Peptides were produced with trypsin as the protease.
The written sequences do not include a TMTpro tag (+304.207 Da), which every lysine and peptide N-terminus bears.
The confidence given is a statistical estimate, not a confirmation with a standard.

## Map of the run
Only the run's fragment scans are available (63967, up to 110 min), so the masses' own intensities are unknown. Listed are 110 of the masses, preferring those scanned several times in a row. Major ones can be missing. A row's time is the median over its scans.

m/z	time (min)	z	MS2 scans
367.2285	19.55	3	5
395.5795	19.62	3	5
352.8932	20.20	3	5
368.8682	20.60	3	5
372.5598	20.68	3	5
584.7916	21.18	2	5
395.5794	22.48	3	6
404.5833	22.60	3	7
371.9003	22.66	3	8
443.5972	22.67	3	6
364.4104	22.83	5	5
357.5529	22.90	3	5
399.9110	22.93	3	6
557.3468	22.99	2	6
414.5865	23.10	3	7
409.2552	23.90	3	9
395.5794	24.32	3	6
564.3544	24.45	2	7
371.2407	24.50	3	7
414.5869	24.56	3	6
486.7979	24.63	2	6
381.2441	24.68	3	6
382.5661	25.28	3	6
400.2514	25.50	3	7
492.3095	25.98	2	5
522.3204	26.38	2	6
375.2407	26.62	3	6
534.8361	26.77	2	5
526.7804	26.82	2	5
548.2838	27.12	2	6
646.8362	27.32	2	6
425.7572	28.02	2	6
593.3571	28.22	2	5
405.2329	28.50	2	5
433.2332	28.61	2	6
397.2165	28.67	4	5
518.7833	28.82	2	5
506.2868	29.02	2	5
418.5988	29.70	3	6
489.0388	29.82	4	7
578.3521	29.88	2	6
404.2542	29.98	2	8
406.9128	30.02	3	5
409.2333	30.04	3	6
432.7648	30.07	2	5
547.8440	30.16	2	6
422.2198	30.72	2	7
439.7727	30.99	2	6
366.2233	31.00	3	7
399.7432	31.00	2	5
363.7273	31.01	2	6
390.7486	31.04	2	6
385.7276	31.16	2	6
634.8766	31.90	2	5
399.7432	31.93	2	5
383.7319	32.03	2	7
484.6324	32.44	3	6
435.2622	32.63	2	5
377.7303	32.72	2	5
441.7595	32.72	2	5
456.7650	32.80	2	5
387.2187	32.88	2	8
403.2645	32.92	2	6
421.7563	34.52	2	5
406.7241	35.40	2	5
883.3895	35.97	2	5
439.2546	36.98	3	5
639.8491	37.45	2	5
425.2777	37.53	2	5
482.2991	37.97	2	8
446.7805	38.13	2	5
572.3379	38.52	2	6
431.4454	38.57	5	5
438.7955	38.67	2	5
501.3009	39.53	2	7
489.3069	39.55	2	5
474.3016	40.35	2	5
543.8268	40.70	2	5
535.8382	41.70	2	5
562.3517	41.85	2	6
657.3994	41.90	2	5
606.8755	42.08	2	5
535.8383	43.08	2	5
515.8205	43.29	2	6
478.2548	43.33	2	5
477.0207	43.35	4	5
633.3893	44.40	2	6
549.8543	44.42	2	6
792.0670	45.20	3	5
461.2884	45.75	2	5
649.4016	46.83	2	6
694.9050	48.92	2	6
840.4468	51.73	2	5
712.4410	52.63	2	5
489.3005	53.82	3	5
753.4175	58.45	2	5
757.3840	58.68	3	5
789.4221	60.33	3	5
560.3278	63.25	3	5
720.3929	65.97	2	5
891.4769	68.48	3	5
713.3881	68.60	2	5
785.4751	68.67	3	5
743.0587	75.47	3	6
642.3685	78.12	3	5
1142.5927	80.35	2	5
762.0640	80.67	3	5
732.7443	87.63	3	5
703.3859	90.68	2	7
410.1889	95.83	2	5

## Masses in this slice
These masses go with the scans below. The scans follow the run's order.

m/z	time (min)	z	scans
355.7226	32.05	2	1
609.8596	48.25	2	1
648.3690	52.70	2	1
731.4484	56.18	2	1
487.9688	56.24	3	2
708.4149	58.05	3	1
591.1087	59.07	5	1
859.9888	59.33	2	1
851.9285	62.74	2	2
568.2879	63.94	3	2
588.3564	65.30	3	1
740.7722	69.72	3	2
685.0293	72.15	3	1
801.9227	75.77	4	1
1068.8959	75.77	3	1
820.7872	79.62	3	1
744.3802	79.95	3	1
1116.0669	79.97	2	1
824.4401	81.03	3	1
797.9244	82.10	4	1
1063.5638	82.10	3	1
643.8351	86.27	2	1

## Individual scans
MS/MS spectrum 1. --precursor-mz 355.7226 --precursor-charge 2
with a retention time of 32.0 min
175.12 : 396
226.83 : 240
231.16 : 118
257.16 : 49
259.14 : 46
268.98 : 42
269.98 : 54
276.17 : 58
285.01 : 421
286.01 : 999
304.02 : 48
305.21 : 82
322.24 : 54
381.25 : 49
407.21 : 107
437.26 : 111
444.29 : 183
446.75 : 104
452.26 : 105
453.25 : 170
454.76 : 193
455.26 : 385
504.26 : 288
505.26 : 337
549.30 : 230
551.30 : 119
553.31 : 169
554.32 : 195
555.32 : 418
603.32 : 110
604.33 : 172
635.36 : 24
Annotation: no assignments
Putative IDs: no peptide assigned

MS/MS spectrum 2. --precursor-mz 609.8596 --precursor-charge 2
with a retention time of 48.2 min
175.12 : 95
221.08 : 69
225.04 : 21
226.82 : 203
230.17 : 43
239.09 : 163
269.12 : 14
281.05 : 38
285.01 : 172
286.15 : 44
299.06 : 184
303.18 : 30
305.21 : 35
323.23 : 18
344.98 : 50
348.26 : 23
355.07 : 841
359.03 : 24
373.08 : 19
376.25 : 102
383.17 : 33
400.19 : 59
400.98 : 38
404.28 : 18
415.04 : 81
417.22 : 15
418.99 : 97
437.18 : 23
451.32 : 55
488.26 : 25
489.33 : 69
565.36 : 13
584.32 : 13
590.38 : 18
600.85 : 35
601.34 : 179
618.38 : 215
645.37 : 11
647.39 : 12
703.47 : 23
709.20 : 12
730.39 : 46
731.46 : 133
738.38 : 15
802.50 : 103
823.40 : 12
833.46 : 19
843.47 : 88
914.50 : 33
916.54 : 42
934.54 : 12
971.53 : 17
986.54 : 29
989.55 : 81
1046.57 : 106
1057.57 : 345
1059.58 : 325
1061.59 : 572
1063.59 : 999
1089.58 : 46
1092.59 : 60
Annotation:
y1 175.12
y2-NH3 286.15
y2 303.18
cleaved tag 305.21
a1 348.26
b1 376.25
y3-NH3 400.19
y3 417.22
y4 488.26
b2 489.33
y5-NH3 584.32
a3 590.38
parent-H2O++ 600.85
y5 601.34
b3 618.38
a4 703.47
y6 730.39
b4 731.46
b5 802.50
y7 843.47
b6 916.54
Putative IDs:
1) AIELANQR (99%)

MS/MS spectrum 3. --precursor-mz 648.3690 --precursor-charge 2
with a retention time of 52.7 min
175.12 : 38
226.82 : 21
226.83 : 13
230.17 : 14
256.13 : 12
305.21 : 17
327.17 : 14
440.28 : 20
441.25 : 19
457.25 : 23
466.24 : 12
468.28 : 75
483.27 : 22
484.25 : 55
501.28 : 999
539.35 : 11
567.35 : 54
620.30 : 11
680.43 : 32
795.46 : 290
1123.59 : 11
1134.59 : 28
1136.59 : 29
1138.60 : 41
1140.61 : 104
Annotation:
y1 175.12
PGT internal 256.13
cleaved tag 305.21
PGTA internal 327.17
a1 440.28
b1 468.28
y5-H2O 483.27
y5-NH3 484.25
y5 501.28
a2 539.35
b2 567.35
b3 680.43
b4 795.46
Putative IDs:
1) YVIDPGTAR (99%)

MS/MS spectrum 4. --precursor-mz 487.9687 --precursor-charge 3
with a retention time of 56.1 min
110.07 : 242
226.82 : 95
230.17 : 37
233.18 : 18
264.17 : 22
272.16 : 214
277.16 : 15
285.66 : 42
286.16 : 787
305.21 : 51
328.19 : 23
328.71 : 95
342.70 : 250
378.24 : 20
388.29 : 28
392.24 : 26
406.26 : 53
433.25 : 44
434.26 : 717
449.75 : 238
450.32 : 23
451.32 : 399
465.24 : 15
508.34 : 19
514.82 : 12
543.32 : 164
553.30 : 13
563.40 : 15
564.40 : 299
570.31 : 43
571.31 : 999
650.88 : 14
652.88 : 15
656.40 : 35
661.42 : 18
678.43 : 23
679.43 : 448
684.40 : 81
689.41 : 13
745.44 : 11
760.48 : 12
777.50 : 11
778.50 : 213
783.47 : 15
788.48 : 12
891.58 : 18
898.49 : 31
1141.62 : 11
Annotation:
imm. H 110.07
b2-H2O++ 277.16
b2++ 286.16
cleaved tag 305.21
LVD internal 328.19
b3++ 342.70
b4++ 392.24
a1 406.26
b1 434.26
b5++ 449.75
y1 451.32
HLVD internal 465.24
y6++ 514.82
a2 543.32
b2-H2O 553.30
y2 564.40
b2 571.31
a3 656.40
y3-H2O 661.42
y3 679.43
b3 684.40
y4-H2O 760.48
y4 778.50
b4 783.47
y5 891.58
b5 898.49
Putative IDs:
1) EHLVDLK (99%)

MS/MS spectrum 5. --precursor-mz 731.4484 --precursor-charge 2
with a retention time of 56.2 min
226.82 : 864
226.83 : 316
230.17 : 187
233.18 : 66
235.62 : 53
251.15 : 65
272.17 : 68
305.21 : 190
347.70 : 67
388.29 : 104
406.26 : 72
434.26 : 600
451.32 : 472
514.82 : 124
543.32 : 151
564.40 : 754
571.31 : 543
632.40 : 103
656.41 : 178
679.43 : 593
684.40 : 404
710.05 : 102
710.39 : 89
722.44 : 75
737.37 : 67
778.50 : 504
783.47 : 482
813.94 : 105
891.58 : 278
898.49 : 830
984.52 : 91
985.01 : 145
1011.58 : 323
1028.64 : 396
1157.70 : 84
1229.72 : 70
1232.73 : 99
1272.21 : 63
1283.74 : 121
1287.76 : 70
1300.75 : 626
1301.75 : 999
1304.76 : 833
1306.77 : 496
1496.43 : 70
The same neutral mass as scan 4, in a different charge state and at about the same time. Recurring here: that scan's b4, b5, y1, y2, y3, y4, y5 and y6++.
Annotation:
HL internal 251.15
cleaved tag 305.21
a1 406.26
b1 434.26
y1 451.32
y6++ 514.82
a2 543.32
y2 564.40
b2 571.31
a3 656.41
y3 679.43
b3 684.40
parent-H2O++ 722.44
y4 778.50
b4 783.47
y5 891.58
b5 898.49
b6 1011.58
y6 1028.64
Putative IDs:
1) EHLVDLK (99%)

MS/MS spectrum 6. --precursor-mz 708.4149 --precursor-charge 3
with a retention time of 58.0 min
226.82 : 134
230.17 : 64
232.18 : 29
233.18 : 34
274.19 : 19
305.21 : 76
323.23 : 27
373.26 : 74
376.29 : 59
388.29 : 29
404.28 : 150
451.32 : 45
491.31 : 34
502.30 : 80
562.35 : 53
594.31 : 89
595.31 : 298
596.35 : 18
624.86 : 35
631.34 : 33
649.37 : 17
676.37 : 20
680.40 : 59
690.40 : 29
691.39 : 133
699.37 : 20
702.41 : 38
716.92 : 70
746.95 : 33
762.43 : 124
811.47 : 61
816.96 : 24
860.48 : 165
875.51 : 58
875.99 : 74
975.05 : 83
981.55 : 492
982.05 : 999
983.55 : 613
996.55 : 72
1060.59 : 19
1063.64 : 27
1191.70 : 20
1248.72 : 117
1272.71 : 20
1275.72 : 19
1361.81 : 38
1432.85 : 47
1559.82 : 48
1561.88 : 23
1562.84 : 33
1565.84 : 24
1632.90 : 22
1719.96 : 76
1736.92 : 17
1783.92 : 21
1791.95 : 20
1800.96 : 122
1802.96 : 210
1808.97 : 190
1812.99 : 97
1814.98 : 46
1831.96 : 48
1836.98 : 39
Annotation:
y2 274.19
cleaved tag 305.21
y3 373.26
a1 376.29
b1 404.28
b2 491.31
y4 502.30
b3 562.35
y7++ 596.35
y8++ 624.86
y5 631.34
QKE internal 690.40
b4 691.39
parent-H2O+++ 702.41
y10++ 716.92
b9++ 746.95
b5 762.43
b10++ 811.47
y12++ 816.96
y13++ 860.48
b6 875.51
b11++ 875.99
b13++ 975.05
b8 1060.59
y6 1063.64
y7 1191.70
y8 1248.72
y9 1361.81
y10 1432.85
y11 1561.88
y13 1719.96
Putative IDs:
1) VSAEALGQKEEVVR (99%)

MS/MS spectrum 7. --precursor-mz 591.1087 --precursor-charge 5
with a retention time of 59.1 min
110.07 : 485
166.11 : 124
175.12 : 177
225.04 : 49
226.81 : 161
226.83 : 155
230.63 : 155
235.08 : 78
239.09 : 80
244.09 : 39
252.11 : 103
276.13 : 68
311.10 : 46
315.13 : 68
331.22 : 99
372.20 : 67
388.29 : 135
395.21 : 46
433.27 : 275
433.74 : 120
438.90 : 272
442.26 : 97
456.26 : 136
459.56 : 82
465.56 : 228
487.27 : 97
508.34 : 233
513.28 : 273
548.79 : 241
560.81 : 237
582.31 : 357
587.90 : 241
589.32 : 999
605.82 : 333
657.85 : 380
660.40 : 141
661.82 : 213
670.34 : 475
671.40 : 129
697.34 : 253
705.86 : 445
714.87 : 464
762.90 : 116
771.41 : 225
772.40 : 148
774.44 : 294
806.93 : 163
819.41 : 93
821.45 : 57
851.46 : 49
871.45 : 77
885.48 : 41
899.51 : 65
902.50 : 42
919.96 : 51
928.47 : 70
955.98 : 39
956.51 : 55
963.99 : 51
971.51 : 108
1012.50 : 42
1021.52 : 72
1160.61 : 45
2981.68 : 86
Annotation:
imm. H 110.07
y2++ 166.11
y1 175.12
y3++ 230.63
NE internal 244.09
NH internal 252.11
GFA internal 276.13
ANE internal 315.13
y2 331.22
y6++ 395.21
b1 433.27
y11+++ 438.90
b5++ 456.26
y8++ 487.27
b6++ 513.28
b7++ 548.79
y9++ 560.81
y10++ 589.32
b8++ 605.82
y11++ 657.85
b3 660.40
b9-NH3++ 661.82
b9++ 670.34
b10-NH3++ 697.34
b10++ 705.86
y12++ 714.87
y13-NH3++ 762.90
y13++ 771.41
b4 774.44
y14++ 806.93
b12++ 819.41
y15++ 871.45
y7-NH3 885.48
y7 902.50
y16-NH3++ 919.96
y16++ 928.47
y8-NH3 956.51
y17++ 963.99
y18-NH3++ 1012.50
y10-NH3 1160.61
Putative IDs:
1) QINNHNANEAINHGFALVTEERR (99%)

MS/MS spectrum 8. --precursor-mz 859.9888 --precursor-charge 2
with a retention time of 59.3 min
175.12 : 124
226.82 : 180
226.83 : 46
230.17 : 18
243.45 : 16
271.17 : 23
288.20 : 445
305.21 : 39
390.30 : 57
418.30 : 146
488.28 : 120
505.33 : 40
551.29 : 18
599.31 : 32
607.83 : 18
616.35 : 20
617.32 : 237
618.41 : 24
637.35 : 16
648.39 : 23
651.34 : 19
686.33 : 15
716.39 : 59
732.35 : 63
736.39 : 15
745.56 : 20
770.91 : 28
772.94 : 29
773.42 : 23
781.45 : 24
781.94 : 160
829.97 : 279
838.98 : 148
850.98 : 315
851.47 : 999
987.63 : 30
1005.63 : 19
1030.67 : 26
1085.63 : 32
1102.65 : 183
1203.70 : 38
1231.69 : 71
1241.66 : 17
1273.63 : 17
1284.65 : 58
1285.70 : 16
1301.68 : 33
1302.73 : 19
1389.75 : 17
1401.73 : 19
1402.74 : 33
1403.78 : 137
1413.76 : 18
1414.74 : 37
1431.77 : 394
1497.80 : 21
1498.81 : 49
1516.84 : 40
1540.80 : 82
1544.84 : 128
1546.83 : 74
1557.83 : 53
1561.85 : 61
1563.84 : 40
Annotation:
y1 175.12
y2-NH3 271.17
y2 288.20
cleaved tag 305.21
a1 390.30
b1 418.30
y4 488.28
b2 505.33
y10++ 551.29
y5-H2O 599.31
y11++ 607.83
b9++ 616.35
y5 617.32
b3 618.41
y12++ 651.34
b11++ 716.39
y6 732.35
b12++ 772.94
parent-H2O++ 850.98
parent-NH3++ 851.47
b7 987.63
b8-NH3 1085.63
b8 1102.65
a9 1203.70
b9 1231.69
y12-NH3 1284.65
b10-NH3 1285.70
y12 1301.68
b10 1302.73
a11 1403.78
b11-H2O 1413.76
b11-NH3 1414.74
b11 1431.77
Putative IDs:
1) ISLGGVRDEAEIR (99%)

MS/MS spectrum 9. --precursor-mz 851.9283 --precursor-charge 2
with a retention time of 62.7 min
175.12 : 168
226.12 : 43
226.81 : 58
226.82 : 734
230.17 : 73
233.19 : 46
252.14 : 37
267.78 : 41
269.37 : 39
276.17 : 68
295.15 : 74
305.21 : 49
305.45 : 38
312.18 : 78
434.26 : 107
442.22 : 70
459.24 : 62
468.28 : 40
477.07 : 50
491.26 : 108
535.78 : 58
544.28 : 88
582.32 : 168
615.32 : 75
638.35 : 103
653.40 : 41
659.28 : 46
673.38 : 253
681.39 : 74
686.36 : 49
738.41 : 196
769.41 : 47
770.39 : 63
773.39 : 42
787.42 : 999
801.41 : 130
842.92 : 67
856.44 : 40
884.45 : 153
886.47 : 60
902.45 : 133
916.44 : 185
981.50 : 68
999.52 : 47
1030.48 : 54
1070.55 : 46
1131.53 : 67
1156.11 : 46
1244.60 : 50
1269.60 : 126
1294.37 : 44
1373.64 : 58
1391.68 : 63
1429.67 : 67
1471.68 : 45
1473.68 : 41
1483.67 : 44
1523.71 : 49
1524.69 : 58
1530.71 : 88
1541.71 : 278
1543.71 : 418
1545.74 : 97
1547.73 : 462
Annotation:
y1 175.12
y2-NH3 295.15
cleaved tag 305.21
y2 312.18
b1 434.26
y3-NH3 442.22
y3 459.24
b3 638.35
y5 673.38
y6-H2O 769.41
y6-NH3 770.39
y6 787.42
b4 801.41
parent-H2O++ 842.92
y7 902.45
b5 916.44
b6 1030.48
b7 1131.53
b8 1244.60
y10 1269.60
b9 1391.68
Putative IDs:
1) EGFYN[Deamidated]NTIFHR (99%)

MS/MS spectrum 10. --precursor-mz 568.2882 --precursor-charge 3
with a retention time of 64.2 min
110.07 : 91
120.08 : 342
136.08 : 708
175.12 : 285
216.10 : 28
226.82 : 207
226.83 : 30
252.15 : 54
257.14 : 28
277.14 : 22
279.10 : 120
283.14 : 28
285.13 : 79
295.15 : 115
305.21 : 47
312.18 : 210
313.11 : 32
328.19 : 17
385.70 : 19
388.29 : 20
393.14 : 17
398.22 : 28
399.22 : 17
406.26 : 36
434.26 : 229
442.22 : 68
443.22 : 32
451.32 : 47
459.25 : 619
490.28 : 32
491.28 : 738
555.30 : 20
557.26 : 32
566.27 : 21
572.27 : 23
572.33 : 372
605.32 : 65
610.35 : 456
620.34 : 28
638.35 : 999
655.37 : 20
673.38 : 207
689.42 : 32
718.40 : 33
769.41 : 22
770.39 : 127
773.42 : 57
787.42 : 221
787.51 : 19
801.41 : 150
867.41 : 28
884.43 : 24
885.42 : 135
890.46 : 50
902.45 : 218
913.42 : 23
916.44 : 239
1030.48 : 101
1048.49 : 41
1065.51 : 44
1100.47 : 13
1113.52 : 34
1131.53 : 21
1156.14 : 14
Same neutral mass as scan 9, in a different charge state. Shared peaks include scan 9's b6, b7, y1, y2, y3, y5, y6 and y7.
Annotation:
imm. H 110.07
imm. F 120.08
imm. Y 136.08
y1 175.12
NT internal 216.10
FH-CO internal 257.14
YN[Deamidated] internal 279.10
FH internal 285.13
y2-NH3 295.15
cleaved tag 305.21
y2 312.18
y5-H2O++ 328.19
y6-NH3++ 385.70
YN[Deamidated]N internal 393.14
IFH internal 398.22
a1 406.26
b1 434.26
y3-NH3 442.22
y7-NH3++ 443.22
y3 459.25
b2 491.28
y4-NH3 555.30
y4 572.33
a3 610.35
b3-H2O 620.34
b3 638.35
y5-H2O 655.37
y5 673.38
y6-H2O 769.41
y6-NH3 770.39
a4 773.42
y6 787.42
b4 801.41
y7-H2O 884.43
y7-NH3 885.42
y7 902.45
b5 916.44
b6 1030.48
y8-NH3 1048.49
y8 1065.51
b7-H2O 1113.52
b7 1131.53
Putative IDs:
1) EGFYN[Deamidated]NTIFHR (99%)

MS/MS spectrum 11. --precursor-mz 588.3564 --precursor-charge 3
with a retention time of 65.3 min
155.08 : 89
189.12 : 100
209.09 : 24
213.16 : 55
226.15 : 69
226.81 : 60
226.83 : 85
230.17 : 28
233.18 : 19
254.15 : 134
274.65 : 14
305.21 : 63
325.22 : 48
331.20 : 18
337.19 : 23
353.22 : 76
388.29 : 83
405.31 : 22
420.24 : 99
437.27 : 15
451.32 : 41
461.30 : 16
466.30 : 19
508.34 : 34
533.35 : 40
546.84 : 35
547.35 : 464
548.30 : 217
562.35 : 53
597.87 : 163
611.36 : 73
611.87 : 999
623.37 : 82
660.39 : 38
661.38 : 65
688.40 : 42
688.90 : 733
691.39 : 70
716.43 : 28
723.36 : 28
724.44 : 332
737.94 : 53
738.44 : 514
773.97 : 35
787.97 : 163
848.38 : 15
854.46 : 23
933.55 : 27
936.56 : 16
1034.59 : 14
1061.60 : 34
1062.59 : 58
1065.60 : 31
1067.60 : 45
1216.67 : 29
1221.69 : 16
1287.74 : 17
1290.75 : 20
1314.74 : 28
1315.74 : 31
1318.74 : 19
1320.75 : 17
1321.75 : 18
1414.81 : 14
Annotation:
PG internal 155.08
y2 189.12
VI internal 213.16
PGV internal 254.15
cleaved tag 305.21
PGVV internal 353.22
b1 420.24
PGVVI internal 466.30
b4++ 547.35
b2 548.30
KE internal 562.35
b5++ 611.87
b6++ 660.39
b3 661.38
b7++ 688.90
b8++ 738.44
b9++ 787.97
Putative IDs:
1) DQLKEPGVVIG (99%)

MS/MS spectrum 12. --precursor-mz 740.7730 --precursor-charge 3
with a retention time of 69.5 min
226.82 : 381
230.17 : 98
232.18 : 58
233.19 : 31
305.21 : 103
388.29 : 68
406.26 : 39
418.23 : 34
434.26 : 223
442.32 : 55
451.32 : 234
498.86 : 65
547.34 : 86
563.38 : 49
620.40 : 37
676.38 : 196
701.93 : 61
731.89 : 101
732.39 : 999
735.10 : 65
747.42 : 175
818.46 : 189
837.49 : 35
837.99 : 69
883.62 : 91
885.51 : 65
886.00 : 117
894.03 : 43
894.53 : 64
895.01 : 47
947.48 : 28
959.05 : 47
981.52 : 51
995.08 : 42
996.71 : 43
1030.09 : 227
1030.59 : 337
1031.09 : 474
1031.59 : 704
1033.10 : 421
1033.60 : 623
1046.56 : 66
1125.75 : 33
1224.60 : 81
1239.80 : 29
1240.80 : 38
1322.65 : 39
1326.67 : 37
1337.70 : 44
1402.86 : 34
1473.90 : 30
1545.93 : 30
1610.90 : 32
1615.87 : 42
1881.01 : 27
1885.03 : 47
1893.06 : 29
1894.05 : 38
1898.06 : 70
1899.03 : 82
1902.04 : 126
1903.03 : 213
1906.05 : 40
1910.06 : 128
Annotation:
cleaved tag 305.21
a1 406.26
b1 434.26
y2++ 442.32
y1 451.32
y3++ 498.86
b2 547.34
y4++ 563.38
y5++ 620.40
b3 676.38
y6++ 701.93
parent-NH3+++ 735.10
b4 747.42
b5 818.46
y9++ 837.49
y9++ M+1 837.99
y2 883.62
b10++ 885.51
b10++ M+1 886.00
y10++ 894.03
y10++ M+1 894.53
b6 981.52
y3 996.71
y4 1125.75
b8 1224.60
y5 1239.80
y5 M+1 1240.80
b9 1337.70
y6 1402.86
y7 1473.90
Putative IDs:
1) EIEAAYNELKK (99%)

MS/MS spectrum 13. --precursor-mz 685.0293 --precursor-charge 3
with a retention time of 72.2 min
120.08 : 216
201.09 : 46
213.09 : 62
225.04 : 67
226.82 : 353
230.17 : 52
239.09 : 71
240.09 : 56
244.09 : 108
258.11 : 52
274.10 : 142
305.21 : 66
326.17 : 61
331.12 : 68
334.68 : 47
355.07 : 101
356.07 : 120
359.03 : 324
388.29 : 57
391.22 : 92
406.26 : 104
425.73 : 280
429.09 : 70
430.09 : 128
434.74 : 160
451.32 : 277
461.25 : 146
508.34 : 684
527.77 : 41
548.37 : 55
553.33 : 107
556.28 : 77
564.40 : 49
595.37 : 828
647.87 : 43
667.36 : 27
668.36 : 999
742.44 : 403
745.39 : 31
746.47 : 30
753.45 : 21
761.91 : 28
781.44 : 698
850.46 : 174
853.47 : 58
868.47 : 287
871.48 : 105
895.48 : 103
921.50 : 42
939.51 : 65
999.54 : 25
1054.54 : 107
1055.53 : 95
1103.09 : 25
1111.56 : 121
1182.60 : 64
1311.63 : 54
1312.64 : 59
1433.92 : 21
Annotation:
imm. F 120.08
AE internal 201.09
ADG internal 244.09
GAE internal 258.11
SAD internal 274.10
cleaved tag 305.21
SADG internal 331.12
b1 406.26
y1 451.32
y2 508.34
b2 553.33
y3 595.37
b3 668.36
y4 742.44
a4 753.45
b4 781.44
b5-H2O 850.46
y5-H2O 853.47
b5 868.47
y5 871.48
b6-H2O 921.50
b6 939.51
y7 999.54
b7 1054.54
b8 1111.56
b9 1182.60
b10 1311.63
b10 M+1 1312.64
Putative IDs:
1) TFDISADGAEFSGK (99%)

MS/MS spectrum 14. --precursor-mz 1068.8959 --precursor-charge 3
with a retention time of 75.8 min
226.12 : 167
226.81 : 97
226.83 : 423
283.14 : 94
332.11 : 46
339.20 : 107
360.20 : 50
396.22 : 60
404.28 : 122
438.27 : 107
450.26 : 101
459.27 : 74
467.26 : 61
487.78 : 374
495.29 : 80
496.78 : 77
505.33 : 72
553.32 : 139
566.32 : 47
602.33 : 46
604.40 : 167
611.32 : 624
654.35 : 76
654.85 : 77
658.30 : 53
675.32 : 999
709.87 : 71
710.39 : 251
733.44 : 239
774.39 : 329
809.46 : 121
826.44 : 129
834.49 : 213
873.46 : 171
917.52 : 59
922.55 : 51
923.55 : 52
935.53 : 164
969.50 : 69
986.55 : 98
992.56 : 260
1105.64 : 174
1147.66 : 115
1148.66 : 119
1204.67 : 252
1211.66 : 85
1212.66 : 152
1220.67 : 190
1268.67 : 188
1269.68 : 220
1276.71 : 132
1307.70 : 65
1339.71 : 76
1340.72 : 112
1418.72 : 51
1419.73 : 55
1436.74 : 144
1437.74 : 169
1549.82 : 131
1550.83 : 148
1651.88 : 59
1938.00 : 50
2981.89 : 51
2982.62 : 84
Annotation:
PQ internal 226.12
GPQ internal 283.14
DSE internal 332.11
PQL internal 339.20
y3 360.20
GPQL internal 396.22
b1 404.28
PQLV internal 438.27
b2 505.33
b3 604.40
y6-CH4SO 611.32
y6-NH3 658.30
y6 675.32
y7-CH4SO 710.39
b4 733.44
y7 774.39
y8-CH4SO 809.46
b5 834.49
y8 873.46
b6-H2O 917.52
y9-CH4SO 922.55
y9-CH4SO M+1 923.55
b6 935.53
y9 986.55
b7 992.56
b8 1105.64
y11-CH4SO 1147.66
y11-CH4SO M+1 1148.66
y12-CH4SO 1204.67
y11 1211.66
b9 1220.67
y12 1268.67
y12 M+1 1269.68
b10 1307.70
y13 1339.71
y13 M+1 1340.72
b11-H2O 1418.72
b11-H2O M+1 1419.73
b11 1436.74
b11 M+1 1437.74
b12 1549.82
b12 M+1 1550.83
Putative IDs:
1) VTVETTGIDSEITSQAGPQLVVPAM[Oxidation]NAR (99%)

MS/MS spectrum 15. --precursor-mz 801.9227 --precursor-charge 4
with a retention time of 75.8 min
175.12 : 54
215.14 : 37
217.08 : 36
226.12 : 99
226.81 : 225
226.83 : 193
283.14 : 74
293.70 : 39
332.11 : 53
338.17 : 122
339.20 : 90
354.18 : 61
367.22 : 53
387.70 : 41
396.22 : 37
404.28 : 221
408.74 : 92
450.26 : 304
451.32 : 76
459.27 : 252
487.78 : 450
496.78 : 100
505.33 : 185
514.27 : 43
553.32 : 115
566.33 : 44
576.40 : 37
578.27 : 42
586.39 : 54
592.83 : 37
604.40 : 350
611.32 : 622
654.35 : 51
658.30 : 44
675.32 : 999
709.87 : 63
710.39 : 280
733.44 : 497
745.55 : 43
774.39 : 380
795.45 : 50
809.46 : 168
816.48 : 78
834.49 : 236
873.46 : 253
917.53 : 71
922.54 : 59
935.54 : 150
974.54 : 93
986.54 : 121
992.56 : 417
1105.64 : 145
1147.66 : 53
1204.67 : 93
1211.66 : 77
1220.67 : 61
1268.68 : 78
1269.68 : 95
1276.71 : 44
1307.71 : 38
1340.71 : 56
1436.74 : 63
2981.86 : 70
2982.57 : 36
The same neutral mass as scan 14, at another charge and at about the same time. Shared peaks include scan 14's b10, b11, y6, y7, y8, y9, y11 and y12.
Annotation:
y1 175.12
IT internal 215.14
SE internal 217.08
PQ internal 226.12
GPQ internal 283.14
DSE internal 332.11
y6++ 338.17
PQL internal 339.20
QAGP internal 354.18
y7++ 387.70
GPQL internal 396.22
b1 404.28
b2 505.33
y5-CH4SO 514.27
a3 576.40
y5 578.27
b3-H2O 586.39
b3 604.40
y6-CH4SO 611.32
y6-NH3 658.30
y6 675.32
y7-CH4SO 710.39
b4 733.44
y7 774.39
y8-CH4SO 809.46
b5-H2O 816.48
b5 834.49
y8 873.46
b6-H2O 917.53
y9-CH4SO 922.54
b6 935.54
b7-H2O 974.54
y9 986.54
b7 992.56
b8 1105.64
y11-CH4SO 1147.66
y12-CH4SO 1204.67
y11 1211.66
b9 1220.67
y12 1268.68
y12 M+1 1269.68
b10 1307.71
b11 1436.74
Putative IDs:
1) VTVETTGIDSEITSQAGPQLVVPAM[Oxidation]NAR (99%)

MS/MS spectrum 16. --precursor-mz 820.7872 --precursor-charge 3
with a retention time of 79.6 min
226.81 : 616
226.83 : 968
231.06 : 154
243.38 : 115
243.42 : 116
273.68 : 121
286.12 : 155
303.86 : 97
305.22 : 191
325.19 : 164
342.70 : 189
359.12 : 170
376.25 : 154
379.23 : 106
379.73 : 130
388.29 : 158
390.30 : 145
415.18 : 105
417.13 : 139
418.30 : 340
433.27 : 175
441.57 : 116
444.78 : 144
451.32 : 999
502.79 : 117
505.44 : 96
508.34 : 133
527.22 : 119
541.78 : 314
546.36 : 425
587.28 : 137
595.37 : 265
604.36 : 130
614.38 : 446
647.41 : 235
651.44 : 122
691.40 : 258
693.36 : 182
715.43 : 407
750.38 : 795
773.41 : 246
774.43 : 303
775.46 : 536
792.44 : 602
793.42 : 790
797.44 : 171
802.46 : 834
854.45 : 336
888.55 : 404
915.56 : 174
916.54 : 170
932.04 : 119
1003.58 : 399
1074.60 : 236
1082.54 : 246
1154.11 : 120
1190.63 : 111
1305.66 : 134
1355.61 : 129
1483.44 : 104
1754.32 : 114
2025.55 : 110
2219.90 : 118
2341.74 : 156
Annotation:
cleaved tag 305.22
DDQ internal 359.12
a1 390.30
LDAD internal 415.18
DADD internal 417.13
b1 418.30
y1 451.32
b2 546.36
y2 614.38
b3 647.41
y3 715.43
b4 775.46
y4 802.46
b5 888.55
y5 915.56
b6 1003.58
b7 1074.60
Putative IDs:
1) IQTQLDADDQLLSTYK (99%)

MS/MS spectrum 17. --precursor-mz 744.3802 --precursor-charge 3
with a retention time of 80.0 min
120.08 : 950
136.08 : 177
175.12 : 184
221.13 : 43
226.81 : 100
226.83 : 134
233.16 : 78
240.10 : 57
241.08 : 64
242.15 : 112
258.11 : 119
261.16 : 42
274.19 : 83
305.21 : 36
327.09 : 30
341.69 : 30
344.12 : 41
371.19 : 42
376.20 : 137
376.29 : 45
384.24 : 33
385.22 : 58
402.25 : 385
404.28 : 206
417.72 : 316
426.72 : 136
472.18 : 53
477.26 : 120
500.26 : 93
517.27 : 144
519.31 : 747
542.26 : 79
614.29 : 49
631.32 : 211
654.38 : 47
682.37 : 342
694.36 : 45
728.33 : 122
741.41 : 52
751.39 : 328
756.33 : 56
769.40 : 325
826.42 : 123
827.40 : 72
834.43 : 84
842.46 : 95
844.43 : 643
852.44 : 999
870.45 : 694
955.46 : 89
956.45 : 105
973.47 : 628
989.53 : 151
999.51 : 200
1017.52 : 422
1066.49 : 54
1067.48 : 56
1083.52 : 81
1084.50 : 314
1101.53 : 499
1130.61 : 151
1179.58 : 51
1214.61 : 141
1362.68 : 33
Annotation:
imm. F 120.08
imm. Y 136.08
y1 175.12
FL-CO internal 233.16
QE-H2O internal 240.10
LQ internal 242.15
QE internal 258.11
FL internal 261.16
y2 274.19
cleaved tag 305.21
NND internal 344.12
LQE internal 371.19
a1 376.29
y3-H2O 384.24
y3-NH3 385.22
y3 402.25
b1 404.28
NNDQ internal 472.18
y4 517.27
b2 519.31
y9-H2O++ 542.26
y5-NH3 614.29
y5 631.32
a3 654.38
b3 682.37
y6-NH3 728.33
a4 741.41
b4-H2O 751.39
b4 769.40
y7-H2O 826.42
y7-NH3 827.40
a5 842.46
y7 844.43
b5-H2O 852.44
b5 870.45
y8-H2O 955.46
y8-NH3 956.45
y8 973.47
a6 989.53
b6-H2O 999.51
b6 1017.52
y9-H2O 1083.52
y9-NH3 1084.50
y9 1101.53
b7 1130.61
y10 1214.61
Putative IDs:
1) VDYSTFLQEVNNDQVR (99%)

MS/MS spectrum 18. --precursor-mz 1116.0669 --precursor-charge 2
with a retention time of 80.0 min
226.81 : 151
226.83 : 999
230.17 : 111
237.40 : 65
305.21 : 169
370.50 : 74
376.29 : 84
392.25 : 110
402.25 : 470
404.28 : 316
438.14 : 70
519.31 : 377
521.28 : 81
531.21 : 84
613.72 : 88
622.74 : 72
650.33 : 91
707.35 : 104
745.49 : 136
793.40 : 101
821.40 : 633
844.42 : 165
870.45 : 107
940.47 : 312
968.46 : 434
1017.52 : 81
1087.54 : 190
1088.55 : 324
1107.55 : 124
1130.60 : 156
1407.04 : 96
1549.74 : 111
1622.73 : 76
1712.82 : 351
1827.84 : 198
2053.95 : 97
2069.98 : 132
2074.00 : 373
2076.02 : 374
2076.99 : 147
Same neutral mass as scan 17, at another charge and at about the same time. Recurring here: that scan's b1, b2, b5, b6, b7, y3 and y7.
Annotation:
cleaved tag 305.21
a1 376.29
y3 402.25
b1 404.28
b2 519.31
y7 844.42
b5 870.45
b6 1017.52
parent-NH3++ 1107.55
b7 1130.60
y13 1549.74
y14 1712.82
y15 1827.84
Putative IDs:
1) VDYSTFLQEVNNDQVR (99%)

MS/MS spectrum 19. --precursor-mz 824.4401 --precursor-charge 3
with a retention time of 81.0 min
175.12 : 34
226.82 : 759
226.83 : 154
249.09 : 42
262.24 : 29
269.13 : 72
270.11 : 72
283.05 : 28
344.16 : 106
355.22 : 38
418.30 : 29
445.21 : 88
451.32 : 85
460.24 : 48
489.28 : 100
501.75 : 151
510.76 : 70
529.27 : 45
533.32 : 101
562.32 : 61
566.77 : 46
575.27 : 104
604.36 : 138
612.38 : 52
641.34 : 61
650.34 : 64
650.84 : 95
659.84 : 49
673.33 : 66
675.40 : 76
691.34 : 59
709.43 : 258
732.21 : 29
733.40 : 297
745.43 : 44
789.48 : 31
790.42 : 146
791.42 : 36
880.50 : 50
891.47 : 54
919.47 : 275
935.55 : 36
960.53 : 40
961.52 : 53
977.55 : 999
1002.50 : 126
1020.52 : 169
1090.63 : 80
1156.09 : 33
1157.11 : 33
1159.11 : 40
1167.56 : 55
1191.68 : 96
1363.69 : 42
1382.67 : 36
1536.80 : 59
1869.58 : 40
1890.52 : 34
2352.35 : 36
Annotation:
y1 175.12
TM[Oxidation] internal 249.09
PGN internal 269.13
y6++ 355.22
b1 418.30
y9++ 489.28
b2 533.32
b3 604.36
y5 612.38
y6 709.43
b4 733.40
b5 790.42
y8 880.50
a6 891.47
b6 919.47
y9-NH3 960.53
y9 977.55
b7-H2O 1002.50
b7 1020.52
y10 1090.63
b8 1167.56
y11 1191.68
Putative IDs:
1) LDAEGETM[Oxidation]LTIPGNPPNLLR (99%)

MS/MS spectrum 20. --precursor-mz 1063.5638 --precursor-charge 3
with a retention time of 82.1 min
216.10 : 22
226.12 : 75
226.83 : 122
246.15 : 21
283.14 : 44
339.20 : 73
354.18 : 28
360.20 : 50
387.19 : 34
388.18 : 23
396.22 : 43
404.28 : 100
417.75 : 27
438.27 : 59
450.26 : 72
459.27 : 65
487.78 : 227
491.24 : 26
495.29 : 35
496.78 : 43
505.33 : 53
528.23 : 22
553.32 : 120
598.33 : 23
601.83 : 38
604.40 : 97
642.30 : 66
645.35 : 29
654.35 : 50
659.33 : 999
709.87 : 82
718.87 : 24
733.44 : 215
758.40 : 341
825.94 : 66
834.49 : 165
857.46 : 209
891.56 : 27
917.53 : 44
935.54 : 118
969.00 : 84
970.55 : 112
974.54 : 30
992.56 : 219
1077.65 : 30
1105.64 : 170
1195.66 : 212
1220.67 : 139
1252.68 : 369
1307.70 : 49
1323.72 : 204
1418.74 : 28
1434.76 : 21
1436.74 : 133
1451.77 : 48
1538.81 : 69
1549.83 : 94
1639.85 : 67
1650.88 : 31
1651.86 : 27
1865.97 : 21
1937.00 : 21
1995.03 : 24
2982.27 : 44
Against scan 15, this peptide measures about 15.99 Da lighter. Recurring here: scan 15's b4, b5, b6, b7, b8, b9, b10 and b11. Shifted by that mass: scan 15's y6 to 659.33, y7 to 758.40, y8 to 857.46, y9 to 970.55, y11 to 1195.66.
Annotation:
SQ internal 216.10
PQ internal 226.12
y2 246.15
GPQ internal 283.14
PQL internal 339.20
QAGP internal 354.18
y3 360.20
TGID internal 387.19
TSQA internal 388.18
GPQL internal 396.22
b1 404.28
PQLV internal 438.27
y4 491.24
b2 505.33
y11++ 598.33
b3 604.40
y6-NH3 642.30
y6 659.33
b4 733.44
y7 758.40
b5 834.49
y8 857.46
b6-H2O 917.53
b6 935.54
y9 970.55
b7-H2O 974.54
b7 992.56
a8 1077.65
b8 1105.64
y11 1195.66
b9 1220.67
y12 1252.68
b10 1307.70
y13 1323.72
b11-H2O 1418.74
y14-NH3 1434.76
b11 1436.74
y14 1451.77
y15 1538.81
b12 1549.83
y16 1639.85
b13 1650.88
b15 1865.97
b16 1937.00
Putative IDs:
1) VTVETTGIDSEITSQAGPQLVVPAMNAR (99%)

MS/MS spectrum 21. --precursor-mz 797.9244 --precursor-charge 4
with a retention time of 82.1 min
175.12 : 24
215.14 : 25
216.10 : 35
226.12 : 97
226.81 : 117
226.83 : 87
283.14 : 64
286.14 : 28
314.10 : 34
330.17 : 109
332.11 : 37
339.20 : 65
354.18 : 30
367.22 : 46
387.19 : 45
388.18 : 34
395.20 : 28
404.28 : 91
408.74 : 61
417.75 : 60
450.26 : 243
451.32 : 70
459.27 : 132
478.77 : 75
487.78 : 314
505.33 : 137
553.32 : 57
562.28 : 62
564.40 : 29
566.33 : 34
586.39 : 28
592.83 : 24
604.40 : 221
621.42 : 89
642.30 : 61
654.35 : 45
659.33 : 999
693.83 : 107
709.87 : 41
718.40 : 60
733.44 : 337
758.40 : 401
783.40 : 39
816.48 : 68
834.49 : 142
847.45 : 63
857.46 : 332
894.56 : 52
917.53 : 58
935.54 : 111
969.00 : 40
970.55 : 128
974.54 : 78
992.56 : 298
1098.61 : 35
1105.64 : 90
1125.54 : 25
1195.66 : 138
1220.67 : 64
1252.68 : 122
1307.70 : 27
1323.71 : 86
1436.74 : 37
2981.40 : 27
The same neutral mass as scan 20, in a different charge state and at about the same time. Recurring here: that scan's b11, y6, y7, y8, y9, y11, y12 and y13.
Annotation:
y1 175.12
IT internal 215.14
SQ internal 216.10
PQ internal 226.12
GPQ internal 283.14
GID internal 286.14
DSE-H2O internal 314.10
y6++ 330.17
DSE internal 332.11
PQL internal 339.20
QAGP internal 354.18
TGID internal 387.19
TSQA internal 388.18
b1 404.28
b2 505.33
y5 562.28
b3-H2O 586.39
b3 604.40
y6-NH3 642.30
y6 659.33
b4 733.44
y7 758.40
b5-H2O 816.48
b5 834.49
y8 857.46
b6-H2O 917.53
b6 935.54
y9 970.55
b7-H2O 974.54
b7 992.56
y10 1098.61
b8 1105.64
y11 1195.66
b9 1220.67
y12 1252.68
b10 1307.70
y13 1323.71
b11 1436.74
Putative IDs:
1) VTVETTGIDSEITSQAGPQLVVPAMNAR (99%)

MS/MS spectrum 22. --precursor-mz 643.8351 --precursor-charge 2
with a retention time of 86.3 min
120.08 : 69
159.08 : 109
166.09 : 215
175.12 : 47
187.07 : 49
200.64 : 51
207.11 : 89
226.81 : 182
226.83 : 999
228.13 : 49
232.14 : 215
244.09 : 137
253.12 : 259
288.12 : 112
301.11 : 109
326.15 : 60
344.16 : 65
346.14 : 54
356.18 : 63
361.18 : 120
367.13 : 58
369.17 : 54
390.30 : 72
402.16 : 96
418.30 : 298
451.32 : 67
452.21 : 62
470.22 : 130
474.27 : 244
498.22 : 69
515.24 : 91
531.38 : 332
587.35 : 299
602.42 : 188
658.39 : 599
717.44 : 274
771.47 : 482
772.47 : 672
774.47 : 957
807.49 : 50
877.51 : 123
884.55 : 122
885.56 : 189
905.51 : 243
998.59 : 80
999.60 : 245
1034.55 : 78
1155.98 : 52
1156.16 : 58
Annotation:
imm. F 120.08
y1 166.09
ADG internal 244.09
y2 253.12
a1 390.30
b1 418.30
b2 531.38
b3 602.42
b4 717.44
b5 774.47
a6 877.51
b6 905.51
b7 1034.55
Putative IDs:
1) LLADGMESF (99%)

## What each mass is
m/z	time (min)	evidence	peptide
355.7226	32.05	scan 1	unknown
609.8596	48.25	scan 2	AIELANQR
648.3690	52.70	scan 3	YVIDPGTAR
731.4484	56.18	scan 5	EHLVDLK
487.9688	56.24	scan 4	EHLVDLK
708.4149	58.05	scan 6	VSAEALGQKEEVVR
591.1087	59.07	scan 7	QINNHNANEAINHGFALVTEERR
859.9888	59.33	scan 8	ISLGGVRDEAEIR
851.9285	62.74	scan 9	EGFYN[Deamidated]NTIFHR
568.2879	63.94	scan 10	EGFYN[Deamidated]NTIFHR
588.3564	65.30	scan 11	DQLKEPGVVIG
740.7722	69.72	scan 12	EIEAAYNELKK
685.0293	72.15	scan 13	TFDISADGAEFSGK
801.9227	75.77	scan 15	VTVETTGIDSEITSQAGPQLVVPAM[Oxidation]NAR
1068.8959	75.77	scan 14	VTVETTGIDSEITSQAGPQLVVPAM[Oxidation]NAR
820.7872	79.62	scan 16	IQTQLDADDQLLSTYK
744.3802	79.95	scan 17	VDYSTFLQEVNNDQVR
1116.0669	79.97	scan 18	VDYSTFLQEVNNDQVR
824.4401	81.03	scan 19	LDAEGETM[Oxidation]LTIPGNPPNLLR
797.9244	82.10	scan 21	VTVETTGIDSEITSQAGPQLVVPAMNAR
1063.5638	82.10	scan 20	VTVETTGIDSEITSQAGPQLVVPAMNAR
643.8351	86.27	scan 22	LLADGMESF